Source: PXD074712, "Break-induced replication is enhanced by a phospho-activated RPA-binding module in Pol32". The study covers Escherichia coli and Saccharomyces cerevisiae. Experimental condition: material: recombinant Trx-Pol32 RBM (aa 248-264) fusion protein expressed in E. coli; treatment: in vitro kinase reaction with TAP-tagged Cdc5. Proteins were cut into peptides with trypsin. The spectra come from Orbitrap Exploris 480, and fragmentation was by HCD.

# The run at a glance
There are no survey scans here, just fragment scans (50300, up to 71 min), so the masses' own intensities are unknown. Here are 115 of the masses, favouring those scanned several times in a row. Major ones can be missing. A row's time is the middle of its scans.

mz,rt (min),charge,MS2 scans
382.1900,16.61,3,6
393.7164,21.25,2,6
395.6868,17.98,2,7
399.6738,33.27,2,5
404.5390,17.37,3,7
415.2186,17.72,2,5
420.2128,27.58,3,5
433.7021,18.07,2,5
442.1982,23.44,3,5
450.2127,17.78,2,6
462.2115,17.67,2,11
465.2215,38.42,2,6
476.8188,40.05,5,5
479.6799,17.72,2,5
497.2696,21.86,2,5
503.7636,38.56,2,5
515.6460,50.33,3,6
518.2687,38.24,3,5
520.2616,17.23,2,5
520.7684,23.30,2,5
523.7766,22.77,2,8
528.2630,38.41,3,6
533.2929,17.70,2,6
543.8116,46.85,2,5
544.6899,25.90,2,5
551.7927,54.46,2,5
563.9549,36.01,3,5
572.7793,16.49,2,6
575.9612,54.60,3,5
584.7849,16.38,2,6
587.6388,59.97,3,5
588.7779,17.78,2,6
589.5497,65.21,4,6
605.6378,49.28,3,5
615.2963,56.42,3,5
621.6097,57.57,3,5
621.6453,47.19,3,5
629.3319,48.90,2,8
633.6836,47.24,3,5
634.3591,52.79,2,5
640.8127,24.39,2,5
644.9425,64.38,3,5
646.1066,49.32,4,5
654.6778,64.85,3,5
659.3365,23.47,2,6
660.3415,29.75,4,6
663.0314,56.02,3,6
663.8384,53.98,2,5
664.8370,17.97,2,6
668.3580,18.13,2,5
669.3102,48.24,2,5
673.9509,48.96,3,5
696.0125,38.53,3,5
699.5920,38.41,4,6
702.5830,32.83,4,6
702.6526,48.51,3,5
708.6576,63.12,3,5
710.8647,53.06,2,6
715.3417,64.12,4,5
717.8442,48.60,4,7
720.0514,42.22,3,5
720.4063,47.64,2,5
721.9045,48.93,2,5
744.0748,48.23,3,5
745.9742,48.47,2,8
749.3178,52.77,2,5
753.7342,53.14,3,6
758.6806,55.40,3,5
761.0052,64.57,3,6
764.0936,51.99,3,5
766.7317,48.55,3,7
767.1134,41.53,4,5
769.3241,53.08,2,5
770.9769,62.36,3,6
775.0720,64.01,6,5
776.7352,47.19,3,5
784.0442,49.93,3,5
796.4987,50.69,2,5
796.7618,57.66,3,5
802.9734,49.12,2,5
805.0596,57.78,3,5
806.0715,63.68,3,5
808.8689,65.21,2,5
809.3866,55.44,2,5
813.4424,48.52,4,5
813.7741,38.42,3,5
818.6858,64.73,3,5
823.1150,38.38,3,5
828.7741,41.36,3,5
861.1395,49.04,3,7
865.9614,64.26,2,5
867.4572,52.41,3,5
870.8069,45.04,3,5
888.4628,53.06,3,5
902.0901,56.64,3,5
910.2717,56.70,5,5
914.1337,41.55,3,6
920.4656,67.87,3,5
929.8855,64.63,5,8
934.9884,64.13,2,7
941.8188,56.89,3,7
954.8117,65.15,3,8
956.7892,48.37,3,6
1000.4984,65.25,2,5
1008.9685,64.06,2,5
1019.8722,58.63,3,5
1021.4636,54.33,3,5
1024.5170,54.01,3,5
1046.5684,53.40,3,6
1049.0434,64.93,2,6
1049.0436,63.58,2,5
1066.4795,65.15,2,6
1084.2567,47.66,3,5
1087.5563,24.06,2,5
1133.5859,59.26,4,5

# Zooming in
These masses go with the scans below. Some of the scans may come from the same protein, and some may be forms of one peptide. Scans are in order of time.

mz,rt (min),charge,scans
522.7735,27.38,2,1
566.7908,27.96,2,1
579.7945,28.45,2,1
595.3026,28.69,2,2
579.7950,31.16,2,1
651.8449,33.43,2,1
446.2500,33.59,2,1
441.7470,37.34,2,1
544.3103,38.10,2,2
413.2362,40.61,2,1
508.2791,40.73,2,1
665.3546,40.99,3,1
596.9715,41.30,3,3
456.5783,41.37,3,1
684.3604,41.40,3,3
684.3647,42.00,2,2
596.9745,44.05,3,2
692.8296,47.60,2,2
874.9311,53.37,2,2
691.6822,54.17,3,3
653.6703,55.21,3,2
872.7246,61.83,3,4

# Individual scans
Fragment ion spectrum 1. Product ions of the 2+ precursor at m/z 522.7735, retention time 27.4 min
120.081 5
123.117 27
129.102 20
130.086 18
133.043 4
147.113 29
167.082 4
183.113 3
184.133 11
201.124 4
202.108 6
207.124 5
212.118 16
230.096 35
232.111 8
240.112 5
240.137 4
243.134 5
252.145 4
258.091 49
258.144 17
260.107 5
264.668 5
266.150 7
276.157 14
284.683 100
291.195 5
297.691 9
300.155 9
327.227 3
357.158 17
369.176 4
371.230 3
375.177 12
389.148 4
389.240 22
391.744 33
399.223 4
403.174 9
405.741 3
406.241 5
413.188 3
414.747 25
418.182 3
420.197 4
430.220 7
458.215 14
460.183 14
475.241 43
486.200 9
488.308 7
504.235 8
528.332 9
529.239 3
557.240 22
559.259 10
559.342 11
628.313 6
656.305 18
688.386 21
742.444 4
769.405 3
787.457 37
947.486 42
Peptide call: PC[Carbamidomethyl]VEAVLEK
Estimated confidence: 99%
Peak labels:
mz,ion
129.102,y1-H2O
130.086,y1-NH3
133.043,immonium C(cam)
147.113,y1
230.096,a2
232.111,C[Carbamidomethyl]V-CO internal
243.134,LE internal
258.091,b2
258.144,y2-H2O
260.107,C[Carbamidomethyl]V internal
276.157,y2
300.155,VEA internal
357.158,b3
371.230,y3-H2O
389.148,C[Carbamidomethyl]VE internal
389.240,y3
399.223,VEAV internal
460.183,C[Carbamidomethyl]VEA internal
486.200,b4
488.308,y4
557.240,b5
559.342,y5
628.313,a6
656.305,b6
688.386,y6
787.457,y7
947.486,y8

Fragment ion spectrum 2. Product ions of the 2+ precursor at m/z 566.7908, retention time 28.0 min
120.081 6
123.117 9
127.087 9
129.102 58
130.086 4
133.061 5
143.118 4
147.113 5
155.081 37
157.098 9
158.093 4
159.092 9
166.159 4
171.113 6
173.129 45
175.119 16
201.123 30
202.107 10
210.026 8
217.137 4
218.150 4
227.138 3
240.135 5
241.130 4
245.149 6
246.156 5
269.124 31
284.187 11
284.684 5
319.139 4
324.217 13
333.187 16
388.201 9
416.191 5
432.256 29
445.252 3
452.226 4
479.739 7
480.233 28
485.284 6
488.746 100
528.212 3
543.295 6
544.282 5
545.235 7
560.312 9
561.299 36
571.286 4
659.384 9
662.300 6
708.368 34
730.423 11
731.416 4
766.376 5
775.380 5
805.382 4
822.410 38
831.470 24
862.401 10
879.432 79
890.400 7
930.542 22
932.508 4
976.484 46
Peptide call: GVPGNFEVSAR
Estimated confidence: 99%
Peak labels:
mz,ion
120.081,immonium F
127.087,PG-CO internal
129.102,a2
155.081,PG internal
157.098,b2
158.093,y1-NH3
175.119,y1
246.156,y2
269.124,PGN internal
319.139,GNF internal
333.187,y3
416.191,PGNF internal
432.256,y4
479.739,y9-H2O^2
480.233,y9-NH3^2
488.746,y9^2
545.235,PGNFE internal
561.299,y5
708.368,y6
805.382,y7-NH3
822.410,y7
862.401,y8-NH3
879.432,y8
976.484,y9

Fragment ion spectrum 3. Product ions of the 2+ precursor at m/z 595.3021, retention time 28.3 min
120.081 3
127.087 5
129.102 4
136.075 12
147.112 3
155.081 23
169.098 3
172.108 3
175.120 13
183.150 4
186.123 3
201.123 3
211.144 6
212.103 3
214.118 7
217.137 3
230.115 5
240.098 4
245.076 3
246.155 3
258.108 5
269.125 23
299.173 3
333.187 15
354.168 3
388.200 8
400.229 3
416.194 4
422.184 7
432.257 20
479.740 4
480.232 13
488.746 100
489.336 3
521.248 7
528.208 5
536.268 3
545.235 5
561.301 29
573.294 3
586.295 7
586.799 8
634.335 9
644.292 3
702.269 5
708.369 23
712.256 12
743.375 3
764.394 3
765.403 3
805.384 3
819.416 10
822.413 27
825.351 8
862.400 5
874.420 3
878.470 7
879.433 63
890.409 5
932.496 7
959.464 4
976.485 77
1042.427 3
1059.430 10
Relative to scan 2, the neutral mass is about 57.02 Da heavier. Recurring here: scan 2's y3, y4, y5, y6, y7, y8, y9 and y9^2. Moved by the same mass: scan 2's b2 to 214.118 (b3 here).
Peptide call: GGVPGNFEVSAR
Estimated confidence: 99%
Peak labels:
mz,ion
120.081,immonium F
127.087,PG-CO internal
155.081,PG internal
175.120,y1
186.123,a3
214.118,b3
246.155,y2
269.125,PGN internal
333.187,y3
416.194,PGNF internal
432.257,y4
479.740,y9-H2O^2
480.232,y9-NH3^2
488.746,y9^2
545.235,PGNFE internal
561.301,y5
586.295,precursor-H2O^2
586.799,precursor-H2O^2+i
708.369,y6
805.384,y7-NH3
822.413,y7
862.400,y8-NH3
879.433,y8
959.464,y9-NH3
976.485,y9

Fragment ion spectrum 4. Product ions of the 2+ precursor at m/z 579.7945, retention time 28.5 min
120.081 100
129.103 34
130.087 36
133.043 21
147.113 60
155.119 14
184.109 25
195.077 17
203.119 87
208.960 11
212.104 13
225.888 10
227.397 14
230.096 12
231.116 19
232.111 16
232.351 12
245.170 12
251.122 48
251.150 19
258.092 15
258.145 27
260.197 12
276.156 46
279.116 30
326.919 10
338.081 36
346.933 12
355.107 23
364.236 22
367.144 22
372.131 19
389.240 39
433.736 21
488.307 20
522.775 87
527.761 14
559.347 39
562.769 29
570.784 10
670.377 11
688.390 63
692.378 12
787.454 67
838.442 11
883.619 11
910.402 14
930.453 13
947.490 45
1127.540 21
Against scan 1, the neutral mass is about 114.04 Da heavier. Shared peaks include scan 1's y1, y2, y3, y4, y5, y6, y7 and y8. Shifted by that mass: scan 1's b2 to 372.131 (b3 here).
Peptide call: NPC[Carbamidomethyl]VEAVLEK
Estimated confidence: 99%
Peak labels:
mz,ion
129.103,y1-H2O
130.087,y1-NH3
133.043,immonium C(cam)
147.113,y1
184.109,a2
195.077,b2-NH3
212.104,b2
230.096,PC[Carbamidomethyl]-CO internal
258.092,PC[Carbamidomethyl] internal
258.145,y2-H2O
276.156,y2
355.107,b3-NH3
372.131,b3
389.240,y3
488.307,y4
522.775,y9^2
559.347,y5
670.377,y6-H2O
688.390,y6
787.454,y7
947.490,y8

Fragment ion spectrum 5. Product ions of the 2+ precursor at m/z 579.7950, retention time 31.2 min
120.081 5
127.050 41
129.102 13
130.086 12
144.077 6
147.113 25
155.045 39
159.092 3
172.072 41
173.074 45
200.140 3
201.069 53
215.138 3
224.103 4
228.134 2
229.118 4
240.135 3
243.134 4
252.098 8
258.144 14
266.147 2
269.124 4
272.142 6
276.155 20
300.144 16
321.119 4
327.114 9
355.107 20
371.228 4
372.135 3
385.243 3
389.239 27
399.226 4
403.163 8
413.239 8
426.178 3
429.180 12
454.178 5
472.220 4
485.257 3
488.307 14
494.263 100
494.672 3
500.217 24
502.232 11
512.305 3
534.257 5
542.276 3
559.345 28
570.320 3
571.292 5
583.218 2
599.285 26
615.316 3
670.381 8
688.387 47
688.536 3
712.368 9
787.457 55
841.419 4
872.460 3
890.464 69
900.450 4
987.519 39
Same precursor as scan 4, but 3 min later. A modification may sit on another residue here, which would move the fragments between the two sites. Recurring here: that scan's y1, y2, y3, y4, y5, y6 and y7.
Peptide call: GNPCVEAVLEK
Estimated confidence: 99%
Peak labels:
mz,ion
129.102,y1-H2O
130.086,y1-NH3
144.077,a2
147.113,y1
155.045,b2-NH3
172.072,b2
173.074,PC-CO internal
201.069,PC internal
215.138,LE-CO internal
229.118,VE internal
243.134,LE internal
252.098,b3-NH3
258.144,y2-H2O
269.124,b3
276.155,y2
355.107,b4-NH3
371.228,y3-H2O
372.135,b4
389.239,y3
399.226,VEAV internal
403.163,CVEA internal
413.239,EAVL internal
429.180,PCVE internal
454.178,b5-NH3
485.257,y9-H2O^2
488.307,y4
494.263,y9^2
500.217,PCVEA internal
542.276,y10-H2O^2
559.345,y5
583.218,b6-NH3
599.285,PCVEAV internal
670.381,y6-H2O
688.387,y6
787.457,y7
872.460,y8-H2O
890.464,y8
987.519,y9

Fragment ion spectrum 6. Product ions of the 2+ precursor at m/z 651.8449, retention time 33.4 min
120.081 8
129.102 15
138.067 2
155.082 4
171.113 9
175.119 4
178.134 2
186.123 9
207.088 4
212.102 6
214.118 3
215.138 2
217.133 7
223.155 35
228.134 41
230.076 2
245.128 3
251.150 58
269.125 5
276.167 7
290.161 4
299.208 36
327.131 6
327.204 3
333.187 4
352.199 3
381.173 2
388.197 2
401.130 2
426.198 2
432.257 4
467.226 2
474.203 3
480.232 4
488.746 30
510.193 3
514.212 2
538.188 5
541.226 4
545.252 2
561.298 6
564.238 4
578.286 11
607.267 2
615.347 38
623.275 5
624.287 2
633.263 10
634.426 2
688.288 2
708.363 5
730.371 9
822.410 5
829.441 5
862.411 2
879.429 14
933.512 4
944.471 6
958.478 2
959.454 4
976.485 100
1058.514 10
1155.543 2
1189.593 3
Relative to scan 3, this peptide measures about 113.09 Da heavier. Recurring here: scan 3's y3, y4, y5, y6, y7, y8, y9 and y9^2. Moved by the same mass: scan 3's b3 to 327.204 (b4 here).
Peptide call: IGGVPGNFEVSAR
Estimated confidence: 99%
Peak labels:
mz,ion
120.081,immonium F
155.082,PG internal
171.113,b2
175.119,y1
214.118,GGV internal
228.134,b3
269.125,PGN internal
299.208,a4
327.204,b4
333.187,y3
432.257,y4
480.232,y9-NH3^2
488.746,y9^2
561.298,y5
708.363,y6
822.410,y7
862.411,y8-NH3
879.429,y8
958.478,y9-H2O
959.454,y9-NH3
976.485,y9
1189.593,y12

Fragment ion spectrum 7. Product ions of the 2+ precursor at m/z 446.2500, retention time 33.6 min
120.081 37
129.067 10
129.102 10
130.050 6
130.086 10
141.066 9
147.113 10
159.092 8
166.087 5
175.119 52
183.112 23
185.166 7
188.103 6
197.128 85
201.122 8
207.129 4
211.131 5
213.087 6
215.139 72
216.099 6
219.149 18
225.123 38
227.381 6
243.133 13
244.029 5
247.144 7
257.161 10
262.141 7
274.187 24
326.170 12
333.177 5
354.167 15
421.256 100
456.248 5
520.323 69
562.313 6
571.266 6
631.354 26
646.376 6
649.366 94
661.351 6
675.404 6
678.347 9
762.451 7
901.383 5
Peptide call: ELEVFVR
Estimated confidence: 99%
Peak labels:
mz,ion
120.081,immonium F
175.119,y1
215.139,a2
219.149,VF-CO internal
225.123,b2-H2O
243.133,b2
247.144,VF internal
257.161,y2-NH3
274.187,y2
354.167,b3-H2O
421.256,y3
520.323,y4
631.354,y5-H2O
649.366,y5
762.451,y6

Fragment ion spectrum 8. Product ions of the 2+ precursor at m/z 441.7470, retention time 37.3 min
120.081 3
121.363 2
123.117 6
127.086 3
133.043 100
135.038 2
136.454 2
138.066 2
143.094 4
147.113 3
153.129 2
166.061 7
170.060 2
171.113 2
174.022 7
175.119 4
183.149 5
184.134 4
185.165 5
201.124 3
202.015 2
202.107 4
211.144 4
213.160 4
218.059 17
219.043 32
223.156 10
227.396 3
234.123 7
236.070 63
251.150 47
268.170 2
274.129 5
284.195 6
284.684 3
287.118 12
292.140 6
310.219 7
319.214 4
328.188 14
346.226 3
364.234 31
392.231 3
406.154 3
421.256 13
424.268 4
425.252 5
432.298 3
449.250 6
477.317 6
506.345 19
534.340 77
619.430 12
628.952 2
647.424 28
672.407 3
Peptide call: IHILGIC[Carbamidomethyl]G
Estimated confidence: 95%
Peak labels:
mz,ion
133.043,immonium C(cam)
171.113,LG internal
218.059,y2-H2O
223.156,a2
236.070,y2
251.150,b2
284.195,ILG internal
346.226,b3-H2O
364.234,b3
421.256,HILG internal
477.317,b4
506.345,a5
534.340,b5
619.430,a6
647.424,b6

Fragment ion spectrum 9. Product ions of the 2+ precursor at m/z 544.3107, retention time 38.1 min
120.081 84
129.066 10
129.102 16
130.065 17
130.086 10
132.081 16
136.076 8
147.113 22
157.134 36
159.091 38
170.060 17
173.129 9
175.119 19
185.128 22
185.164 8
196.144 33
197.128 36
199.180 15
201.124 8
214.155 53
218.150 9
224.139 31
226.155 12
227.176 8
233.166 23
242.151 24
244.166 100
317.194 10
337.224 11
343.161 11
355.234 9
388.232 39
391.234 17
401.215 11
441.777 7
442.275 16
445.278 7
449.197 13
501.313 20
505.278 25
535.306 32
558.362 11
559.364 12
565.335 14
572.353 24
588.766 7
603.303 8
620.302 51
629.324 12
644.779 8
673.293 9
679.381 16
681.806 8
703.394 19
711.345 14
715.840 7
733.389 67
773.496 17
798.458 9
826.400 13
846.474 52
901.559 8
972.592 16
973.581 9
Peptide call: QLIIDNFPK
Estimated confidence: 99%
Peak labels:
mz,ion
120.081,immonium F
129.102,y1-H2O
130.086,y1-NH3
147.113,y1
199.180,LI-CO internal
214.155,a2
224.139,b2-H2O
226.155,y2-H2O
227.176,LI internal
242.151,b2
244.166,y2
337.224,b3-H2O
343.161,IDN internal
355.234,b3
391.234,y3
505.278,y4
535.306,precursor-H2O^2
565.335,b5-H2O
620.302,y5
679.381,b6-H2O
733.389,y6
846.474,y7
Another precursor seems to contribute: WSLVGEHNMHNGLMAIAAAR (4+), giving y1 175.119, y3 317.194, y4 388.232, y5 501.313, y6 572.353, y7 703.394

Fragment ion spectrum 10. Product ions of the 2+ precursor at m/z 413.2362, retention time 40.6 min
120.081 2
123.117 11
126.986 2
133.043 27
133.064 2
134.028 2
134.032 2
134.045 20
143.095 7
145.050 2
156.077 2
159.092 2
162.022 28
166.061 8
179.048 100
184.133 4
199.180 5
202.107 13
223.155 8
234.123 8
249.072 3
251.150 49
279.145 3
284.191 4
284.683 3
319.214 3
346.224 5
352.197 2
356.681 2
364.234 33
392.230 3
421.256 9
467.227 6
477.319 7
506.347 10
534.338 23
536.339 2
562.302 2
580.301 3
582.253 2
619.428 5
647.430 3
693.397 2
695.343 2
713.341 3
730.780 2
Compared with scan 8, the neutral mass is about 57.02 Da lighter. Recurring here: scan 8's b2, b3, b4, b5 and b6. Shifted by that mass: that scan's y2 to 179.048 (y1 here).
Peptide call: IHILGIC[Carbamidomethyl]
Estimated confidence: 95%
Peak labels:
mz,ion
133.043,immonium C(cam)
179.048,y1
223.155,a2
251.150,b2
346.224,b3-H2O
364.234,b3
421.256,HILG internal
477.319,b4
506.347,a5
534.338,b5
619.428,a6
647.430,b6

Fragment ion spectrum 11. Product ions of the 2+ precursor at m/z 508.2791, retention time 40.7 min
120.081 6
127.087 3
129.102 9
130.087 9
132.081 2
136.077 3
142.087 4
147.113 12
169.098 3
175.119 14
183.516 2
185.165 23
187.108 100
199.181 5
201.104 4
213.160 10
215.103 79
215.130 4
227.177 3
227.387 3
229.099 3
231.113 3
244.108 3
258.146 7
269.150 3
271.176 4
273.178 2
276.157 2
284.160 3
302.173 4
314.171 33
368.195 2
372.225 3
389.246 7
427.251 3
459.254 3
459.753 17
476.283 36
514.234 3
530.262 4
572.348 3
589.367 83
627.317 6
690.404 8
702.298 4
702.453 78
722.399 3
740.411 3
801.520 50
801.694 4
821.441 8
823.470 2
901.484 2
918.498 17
Peptide call: PPMSTLLEK
Estimated confidence: 90%
Peak labels:
mz,ion
129.102,y1-H2O
130.087,y1-NH3
147.113,y1
258.146,y2-H2O
276.157,y2
459.753,y8^2
514.234,b5
627.317,b6
690.404,y6
821.441,y7
918.498,y8

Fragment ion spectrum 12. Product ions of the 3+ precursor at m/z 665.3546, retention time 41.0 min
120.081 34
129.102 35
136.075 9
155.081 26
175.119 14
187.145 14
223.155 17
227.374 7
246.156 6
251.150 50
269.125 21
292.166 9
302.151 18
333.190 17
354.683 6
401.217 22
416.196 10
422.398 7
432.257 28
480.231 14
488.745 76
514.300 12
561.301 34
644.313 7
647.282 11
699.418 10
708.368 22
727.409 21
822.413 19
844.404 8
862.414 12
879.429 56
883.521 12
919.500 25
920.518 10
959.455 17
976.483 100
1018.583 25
Against scan 6, the neutral mass is about 691.37 Da heavier. Shared peaks include scan 6's y3, y4, y5, y6, y7, y8, y9 and y9^2. Shifted by that mass: that scan's b3 to 919.500 (b9 here), b4 to 1018.583 (b10 here).
Peptide call: YKPGFVIGGVPGNFEVSAR
Estimated confidence: 98%
Peak labels:
mz,ion
120.081,immonium F
136.075,immonium Y
155.081,PG internal
175.119,y1
246.156,y2
269.125,PGN internal
292.166,b2
302.151,PGF internal
333.190,y3
354.683,y6^2
401.217,PGFV internal
416.196,PGNF internal
432.257,y4
480.231,y9-NH3^2
488.745,y9^2
514.300,PGFVI internal
561.301,y5
708.368,y6
822.413,y7
862.414,y8-NH3
879.429,y8
919.500,b9
959.455,y9-NH3
976.483,y9
1018.583,b10

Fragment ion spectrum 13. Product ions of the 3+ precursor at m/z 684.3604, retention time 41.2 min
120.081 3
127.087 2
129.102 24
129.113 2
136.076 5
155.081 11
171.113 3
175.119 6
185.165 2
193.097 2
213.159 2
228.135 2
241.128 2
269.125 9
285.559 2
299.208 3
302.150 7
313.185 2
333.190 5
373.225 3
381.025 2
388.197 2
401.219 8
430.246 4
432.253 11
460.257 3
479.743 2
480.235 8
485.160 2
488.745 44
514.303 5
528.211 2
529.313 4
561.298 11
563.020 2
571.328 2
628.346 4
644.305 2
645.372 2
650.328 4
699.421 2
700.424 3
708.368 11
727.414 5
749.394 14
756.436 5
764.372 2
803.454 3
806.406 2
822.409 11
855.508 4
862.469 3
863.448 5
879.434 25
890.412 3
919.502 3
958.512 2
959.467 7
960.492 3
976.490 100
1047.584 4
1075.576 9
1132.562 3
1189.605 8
Against scan 12, this peptide measures about 57.02 Da heavier. Recurring here: scan 12's y3, y4, y5, y6, y7, y8, y9 and y9^2. Moved by the same mass: scan 12's b10 to 1075.576 (b11 here).
Peptide call: GYKPGFVIGGVPGNFEVSAR
Estimated confidence: 99%
Peak labels:
mz,ion
120.081,immonium F
127.087,PG-CO internal
129.113,immonium R
136.076,immonium Y
155.081,PG internal
171.113,IG internal
175.119,y1
185.165,VI-CO internal
193.097,a2
213.159,VI internal
228.135,IGG internal
269.125,PGN internal
302.150,PGF internal
333.190,y3
401.219,PGFV internal
430.246,KPGF internal
432.253,y4
460.257,b9^2
479.743,y9-H2O^2
480.235,y9-NH3^2
488.745,y9^2
514.303,PGFVI internal
561.298,y5
644.305,PGNFEV internal
650.328,b6
708.368,y6
749.394,b7
822.409,y7
862.469,b8
879.434,y8
919.502,b9
958.512,b10-H2O
959.467,y9-NH3
976.490,y9
1075.576,b11
1132.562,y11
1189.605,y12

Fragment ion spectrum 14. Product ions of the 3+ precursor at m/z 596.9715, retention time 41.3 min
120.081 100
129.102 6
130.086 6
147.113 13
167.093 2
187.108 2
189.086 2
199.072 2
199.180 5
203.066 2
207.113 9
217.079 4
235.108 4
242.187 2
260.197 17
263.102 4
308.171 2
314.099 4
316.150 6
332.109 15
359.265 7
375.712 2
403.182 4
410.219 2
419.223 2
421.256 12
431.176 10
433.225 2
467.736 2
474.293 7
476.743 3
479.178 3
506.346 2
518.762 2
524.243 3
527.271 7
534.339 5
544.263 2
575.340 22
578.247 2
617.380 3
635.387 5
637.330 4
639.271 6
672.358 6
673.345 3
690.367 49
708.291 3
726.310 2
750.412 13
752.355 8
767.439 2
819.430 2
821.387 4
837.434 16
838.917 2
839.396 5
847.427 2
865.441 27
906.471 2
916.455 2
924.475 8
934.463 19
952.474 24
Peptide call: DHLVATVESYAPLM[Oxidation]AR
Estimated confidence: 55%
Peak labels:
mz,ion
316.150,VES internal
419.223,y7^2
421.256,HLVA internal
433.225,b8^2
467.736,b9-H2O^2
476.743,b9^2
637.330,b6
837.434,y7
847.427,b8-H2O
865.441,b8
924.475,y8
934.463,b9-H2O
952.474,b9

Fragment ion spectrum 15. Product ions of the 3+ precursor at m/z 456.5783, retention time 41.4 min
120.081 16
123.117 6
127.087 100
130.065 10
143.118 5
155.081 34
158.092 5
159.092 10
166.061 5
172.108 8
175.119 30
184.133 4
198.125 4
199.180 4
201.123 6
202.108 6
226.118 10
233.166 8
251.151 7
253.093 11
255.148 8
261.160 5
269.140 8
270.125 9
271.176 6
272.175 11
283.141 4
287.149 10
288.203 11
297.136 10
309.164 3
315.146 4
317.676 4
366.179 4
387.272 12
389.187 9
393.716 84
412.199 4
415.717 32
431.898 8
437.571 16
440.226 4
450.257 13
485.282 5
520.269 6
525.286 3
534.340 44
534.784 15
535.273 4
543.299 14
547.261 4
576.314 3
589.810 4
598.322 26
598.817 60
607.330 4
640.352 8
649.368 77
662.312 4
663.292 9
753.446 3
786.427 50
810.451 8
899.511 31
Peptide call: GPQWLHDFVLR
Estimated confidence: 99%
Peak labels:
mz,ion
120.081,immonium F
127.087,a2
155.081,b2
158.092,y1-NH3
159.092,immonium W
175.119,y1
198.125,PQ-CO internal
226.118,PQ internal
251.151,LH internal
253.093,HD internal
255.148,a3
271.176,y2-NH3
283.141,b3
287.149,QW-CO internal
288.203,y2
315.146,QW internal
366.179,LHD internal
387.272,y3
393.716,y6^2
412.199,PQW internal
437.571,y10^3
450.257,y7^2
525.286,PQWL internal
534.340,y4
534.784,y8-NH3^2
543.299,y8^2
598.322,y9-H2O^2
598.817,y9-NH3^2
607.330,y9^2
649.368,y5
786.427,y6
899.511,y7

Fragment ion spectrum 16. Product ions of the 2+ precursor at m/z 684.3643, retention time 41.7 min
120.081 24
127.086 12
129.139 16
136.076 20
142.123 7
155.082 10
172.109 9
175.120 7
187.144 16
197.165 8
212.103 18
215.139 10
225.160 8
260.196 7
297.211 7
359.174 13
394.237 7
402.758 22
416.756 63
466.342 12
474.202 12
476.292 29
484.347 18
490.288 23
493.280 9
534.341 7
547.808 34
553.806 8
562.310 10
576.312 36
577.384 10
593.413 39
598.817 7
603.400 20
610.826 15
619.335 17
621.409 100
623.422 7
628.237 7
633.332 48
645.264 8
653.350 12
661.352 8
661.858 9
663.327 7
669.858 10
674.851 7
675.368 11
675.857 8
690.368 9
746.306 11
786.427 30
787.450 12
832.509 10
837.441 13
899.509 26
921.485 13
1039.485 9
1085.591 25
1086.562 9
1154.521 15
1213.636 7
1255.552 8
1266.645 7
The same neutral mass as scan 15, at another charge and at about the same time. Recurring here: scan 15's b2, y1, y4, y6 and y7.
Peptide call: GPQWLHDFVLR
Estimated confidence: 90%
Peak labels:
mz,ion
120.081,immonium F
127.086,a2
155.082,b2
175.120,y1
534.341,y4
598.817,y9-NH3^2
675.857,precursor-NH3^2
786.427,y6
899.509,y7
1085.591,y8

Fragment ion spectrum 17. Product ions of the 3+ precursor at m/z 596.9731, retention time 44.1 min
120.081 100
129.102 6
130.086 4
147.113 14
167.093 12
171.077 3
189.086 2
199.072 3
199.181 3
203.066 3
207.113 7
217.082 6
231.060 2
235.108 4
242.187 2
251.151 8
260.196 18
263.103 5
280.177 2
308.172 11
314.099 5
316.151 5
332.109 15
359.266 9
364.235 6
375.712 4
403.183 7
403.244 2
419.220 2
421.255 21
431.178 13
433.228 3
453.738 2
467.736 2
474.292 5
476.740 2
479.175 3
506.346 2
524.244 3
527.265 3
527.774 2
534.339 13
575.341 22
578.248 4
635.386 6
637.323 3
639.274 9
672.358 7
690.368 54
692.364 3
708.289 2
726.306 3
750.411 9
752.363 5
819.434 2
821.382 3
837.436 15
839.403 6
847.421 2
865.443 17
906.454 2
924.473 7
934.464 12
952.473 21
Peptide call: DHLVATVESYAPLM[Oxidation]AR
Estimated confidence: 55%
Peak labels:
mz,ion
419.220,y7^2
433.228,b8^2
453.738,y8-H2O^2
467.736,b9-H2O^2
476.740,b9^2
527.265,y9^2
637.323,b6
837.436,y7
847.421,b8-H2O
865.443,b8
906.454,y8-H2O
924.473,y8
934.464,b9-H2O
952.473,b9

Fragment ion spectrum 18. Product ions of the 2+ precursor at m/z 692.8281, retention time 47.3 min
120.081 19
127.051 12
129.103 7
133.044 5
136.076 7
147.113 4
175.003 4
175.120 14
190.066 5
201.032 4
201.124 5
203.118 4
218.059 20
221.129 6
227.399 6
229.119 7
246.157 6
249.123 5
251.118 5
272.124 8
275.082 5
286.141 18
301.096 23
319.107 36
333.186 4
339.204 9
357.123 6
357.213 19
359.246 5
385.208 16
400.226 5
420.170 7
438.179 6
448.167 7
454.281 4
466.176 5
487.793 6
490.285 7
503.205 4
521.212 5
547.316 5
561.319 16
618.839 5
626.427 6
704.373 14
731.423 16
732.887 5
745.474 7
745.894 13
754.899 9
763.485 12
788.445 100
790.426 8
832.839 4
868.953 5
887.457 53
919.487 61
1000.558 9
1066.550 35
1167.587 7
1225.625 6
Peptide call: C[Carbamidomethyl]GTFMGGLAMLAR
Estimated confidence: 99%
Peak labels:
mz,ion
120.081,immonium F
133.044,a1
175.120,y1
190.066,a2
218.059,b2
221.129,TF-CO internal
246.157,y2
249.123,TF internal
301.096,b3-H2O
319.107,b3
359.246,y3
438.179,a4
448.167,b4-H2O
466.176,b4
490.285,y4
561.319,y5
731.423,y7
788.445,y8
919.487,y9
1066.550,y10
1167.587,y11

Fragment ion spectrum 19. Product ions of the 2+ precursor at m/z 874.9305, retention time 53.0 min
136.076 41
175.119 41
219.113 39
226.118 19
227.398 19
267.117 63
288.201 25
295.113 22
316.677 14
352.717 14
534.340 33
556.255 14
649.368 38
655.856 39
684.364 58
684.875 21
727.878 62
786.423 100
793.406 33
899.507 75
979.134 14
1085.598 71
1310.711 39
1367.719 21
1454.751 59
Relative to scan 16, this peptide measures about 381.13 Da heavier. Shared peaks include scan 16's y1, y4, y6, y7 and y8.
Peptide call: YMSGPQWLHDFVLR
Estimated confidence: 99%
Peak labels:
mz,ion
136.076,immonium Y
175.119,y1
226.118,PQ internal
267.117,a2
288.201,y2
295.113,b2
534.340,y4
649.368,y5
655.856,y10^2
684.364,y11^2
727.878,y12^2
786.423,y6
793.406,y13^2
899.507,y7
1085.598,y8
1310.711,y10
1367.719,y11
1454.751,y12

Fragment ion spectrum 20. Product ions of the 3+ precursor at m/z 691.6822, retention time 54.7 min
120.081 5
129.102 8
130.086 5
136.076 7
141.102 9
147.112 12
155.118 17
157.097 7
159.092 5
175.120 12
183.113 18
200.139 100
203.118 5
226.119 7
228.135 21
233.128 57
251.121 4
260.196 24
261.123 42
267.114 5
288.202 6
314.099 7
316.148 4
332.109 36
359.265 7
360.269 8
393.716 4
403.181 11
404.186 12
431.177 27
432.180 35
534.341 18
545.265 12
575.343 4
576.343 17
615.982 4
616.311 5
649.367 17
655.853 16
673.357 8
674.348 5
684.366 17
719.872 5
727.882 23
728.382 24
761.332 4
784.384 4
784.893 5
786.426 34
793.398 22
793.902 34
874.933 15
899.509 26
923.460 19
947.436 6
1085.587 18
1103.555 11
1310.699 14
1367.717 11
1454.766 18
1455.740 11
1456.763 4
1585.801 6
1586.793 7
Against scan 19, this peptide measures about 324.18 Da heavier. Recurring here: that scan's y8, y10, y10^2, y11, y11^2, y12, y12^2 and y13^2.
Peptide call: NIPYMSGPQWLHDFVLR
Estimated confidence: 99%
Peak labels:
mz,ion
120.081,immonium F
136.076,immonium Y
159.092,immonium W
175.120,y1
200.139,a2
226.119,PQ internal
228.135,b2
233.128,PY-CO internal
261.123,PY internal
288.202,y2
393.716,y6^2
534.341,y4
649.367,y5
655.853,y10^2
684.366,y11^2
727.882,y12^2
728.382,y12^2+i
784.893,y13-NH3^2
786.426,y6
793.398,y13^2
793.902,y13^2+i
874.933,y14^2
899.509,y7
923.460,y15^2
1085.587,y8
1310.699,y10
1367.717,y11
1454.766,y12
1585.801,y13
1586.793,y13+i

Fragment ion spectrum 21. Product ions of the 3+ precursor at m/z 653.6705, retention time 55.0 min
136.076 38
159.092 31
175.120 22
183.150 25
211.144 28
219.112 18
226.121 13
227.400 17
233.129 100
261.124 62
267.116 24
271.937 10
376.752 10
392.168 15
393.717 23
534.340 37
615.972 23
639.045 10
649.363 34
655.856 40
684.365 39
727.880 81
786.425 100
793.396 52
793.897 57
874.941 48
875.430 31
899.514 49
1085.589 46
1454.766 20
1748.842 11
Relative to scan 20, the neutral mass is about 114.04 Da lighter. Recurring here: that scan's y7, y8, y10^2, y11^2, y12, y12^2, y13^2 and y14^2.
Peptide call: IPYMSGPQWLHDFVLR
Estimated confidence: 99%
Peak labels:
mz,ion
136.076,immonium Y
159.092,immonium W
175.120,y1
183.150,a2
211.144,b2
226.121,PQ internal
233.129,PY-CO internal
261.124,PY internal
393.717,y6^2
534.340,y4
615.972,y15^3
649.363,y5
655.856,y10^2
684.365,y11^2
727.880,y12^2
786.425,y6
793.396,y13^2
793.897,y13^2+i
874.941,y14^2
899.514,y7
1085.589,y8
1454.766,y12
1748.842,y14

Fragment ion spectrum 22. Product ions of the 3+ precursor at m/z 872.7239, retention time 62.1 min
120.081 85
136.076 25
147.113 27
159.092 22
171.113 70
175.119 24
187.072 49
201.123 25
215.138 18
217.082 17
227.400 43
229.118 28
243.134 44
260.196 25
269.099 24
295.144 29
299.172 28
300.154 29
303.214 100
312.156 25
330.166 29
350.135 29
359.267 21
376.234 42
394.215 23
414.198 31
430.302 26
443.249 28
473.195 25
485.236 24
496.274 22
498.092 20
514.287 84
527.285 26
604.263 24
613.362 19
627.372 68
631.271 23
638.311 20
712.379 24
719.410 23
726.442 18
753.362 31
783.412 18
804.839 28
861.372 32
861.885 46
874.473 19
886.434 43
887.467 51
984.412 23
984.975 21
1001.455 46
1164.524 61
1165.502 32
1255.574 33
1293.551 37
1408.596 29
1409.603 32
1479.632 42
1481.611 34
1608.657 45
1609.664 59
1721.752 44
Peptide call: LGESDFFVIEADEYDCAFFDKR
Estimated confidence: 99%
Peak labels:
mz,ion
120.081,immonium F
136.076,immonium Y
171.113,b2
175.119,y1
300.154,b3
303.214,y2
350.135,SDF internal
394.215,FFV internal
631.271,b6-H2O
712.379,y5
783.412,y6
804.839,y13^2
861.372,y14^2
886.434,y7
984.412,y8-NH3
1001.455,y8
1164.524,y9
1293.551,y10
1408.596,y11
1409.603,y11+i
1479.632,y12
1608.657,y13
1609.664,y13+i
1721.752,y14

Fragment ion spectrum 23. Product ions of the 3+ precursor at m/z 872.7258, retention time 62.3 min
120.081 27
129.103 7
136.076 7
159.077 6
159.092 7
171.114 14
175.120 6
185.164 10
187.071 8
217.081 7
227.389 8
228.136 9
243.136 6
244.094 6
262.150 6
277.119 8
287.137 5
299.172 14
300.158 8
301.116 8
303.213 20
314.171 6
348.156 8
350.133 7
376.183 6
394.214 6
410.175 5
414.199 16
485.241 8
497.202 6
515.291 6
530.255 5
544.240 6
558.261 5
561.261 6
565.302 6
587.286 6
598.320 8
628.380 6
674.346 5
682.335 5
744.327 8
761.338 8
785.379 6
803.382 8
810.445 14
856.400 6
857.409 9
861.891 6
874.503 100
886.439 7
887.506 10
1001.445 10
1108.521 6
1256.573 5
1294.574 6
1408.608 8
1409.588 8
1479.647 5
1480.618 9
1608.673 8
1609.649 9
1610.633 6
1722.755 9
Same precursor as scan 22 and at about the same time. Recurring here: scan 22's b3, y1, y2, y7, y8, y11, y12 and y13.
Peptide call: LGESDFFVIEADEYDCAFFDKR
Estimated confidence: 90%
Peak labels:
mz,ion
120.081,immonium F
136.076,immonium Y
171.114,b2
175.120,y1
300.158,b3
303.213,y2
314.171,IEA internal
350.133,SDF internal
394.214,FFV internal
410.175,DFF internal
497.202,SDFF internal
565.302,y4
886.439,y7
1001.445,y8
1408.608,y11
1479.647,y12
1608.673,y13

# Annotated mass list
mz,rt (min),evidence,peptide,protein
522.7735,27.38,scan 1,PC[Carbamidomethyl]VEAVLEK,mpl
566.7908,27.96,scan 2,GVPGNFEVSAR,a variant or close relative of mpl
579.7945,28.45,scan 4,NPC[Carbamidomethyl]VEAVLEK,mpl
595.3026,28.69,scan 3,GGVPGNFEVSAR,a variant or close relative of mpl
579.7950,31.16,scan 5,GNPCVEAVLEK,mpl
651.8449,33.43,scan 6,IGGVPGNFEVSAR,a variant or close relative of mpl
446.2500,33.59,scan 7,ELEVFVR,thrS
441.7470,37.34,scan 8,IHILGIC[Carbamidomethyl]G,mpl
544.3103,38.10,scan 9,QLIIDNFPK,ydiJ
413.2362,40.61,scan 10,IHILGIC[Carbamidomethyl],mpl
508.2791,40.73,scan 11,PPMSTLLEK,mpl
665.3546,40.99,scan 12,YKPGFVIGGVPGNFEVSAR,a variant or close relative of mpl
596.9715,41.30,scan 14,DHLVATVESYAPLM[Oxidation]AR (uncertain),"ydiJ, if the peptide is right"
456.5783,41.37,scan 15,GPQWLHDFVLR,mpl
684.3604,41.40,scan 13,GYKPGFVIGGVPGNFEVSAR,a variant or close relative of mpl
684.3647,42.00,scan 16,GPQWLHDFVLR,mpl
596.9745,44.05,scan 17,DHLVATVESYAPLM[Oxidation]AR (uncertain),"ydiJ, if the peptide is right"
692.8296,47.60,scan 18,C[Carbamidomethyl]GTFMGGLAMLAR,mpl
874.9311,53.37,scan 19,YMSGPQWLHDFVLR,mpl
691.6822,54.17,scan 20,NIPYMSGPQWLHDFVLR,mpl
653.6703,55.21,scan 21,IPYMSGPQWLHDFVLR,mpl
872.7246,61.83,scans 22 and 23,LGESDFFVIEADEYDCAFFDKR,mpl

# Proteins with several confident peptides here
- Scans 1, 2, 3, 4, 5, 6, 8, 10, 11, 12, 13, 15, 16, 18, 19, 20, 21, 22 and 23: 17 peptides of UDP-N-acetylmuramate--L-alanyl-gamma-D-glutamyl-meso-2,6-diaminoheptandioate ligase (mpl, P37773) or of its close relatives.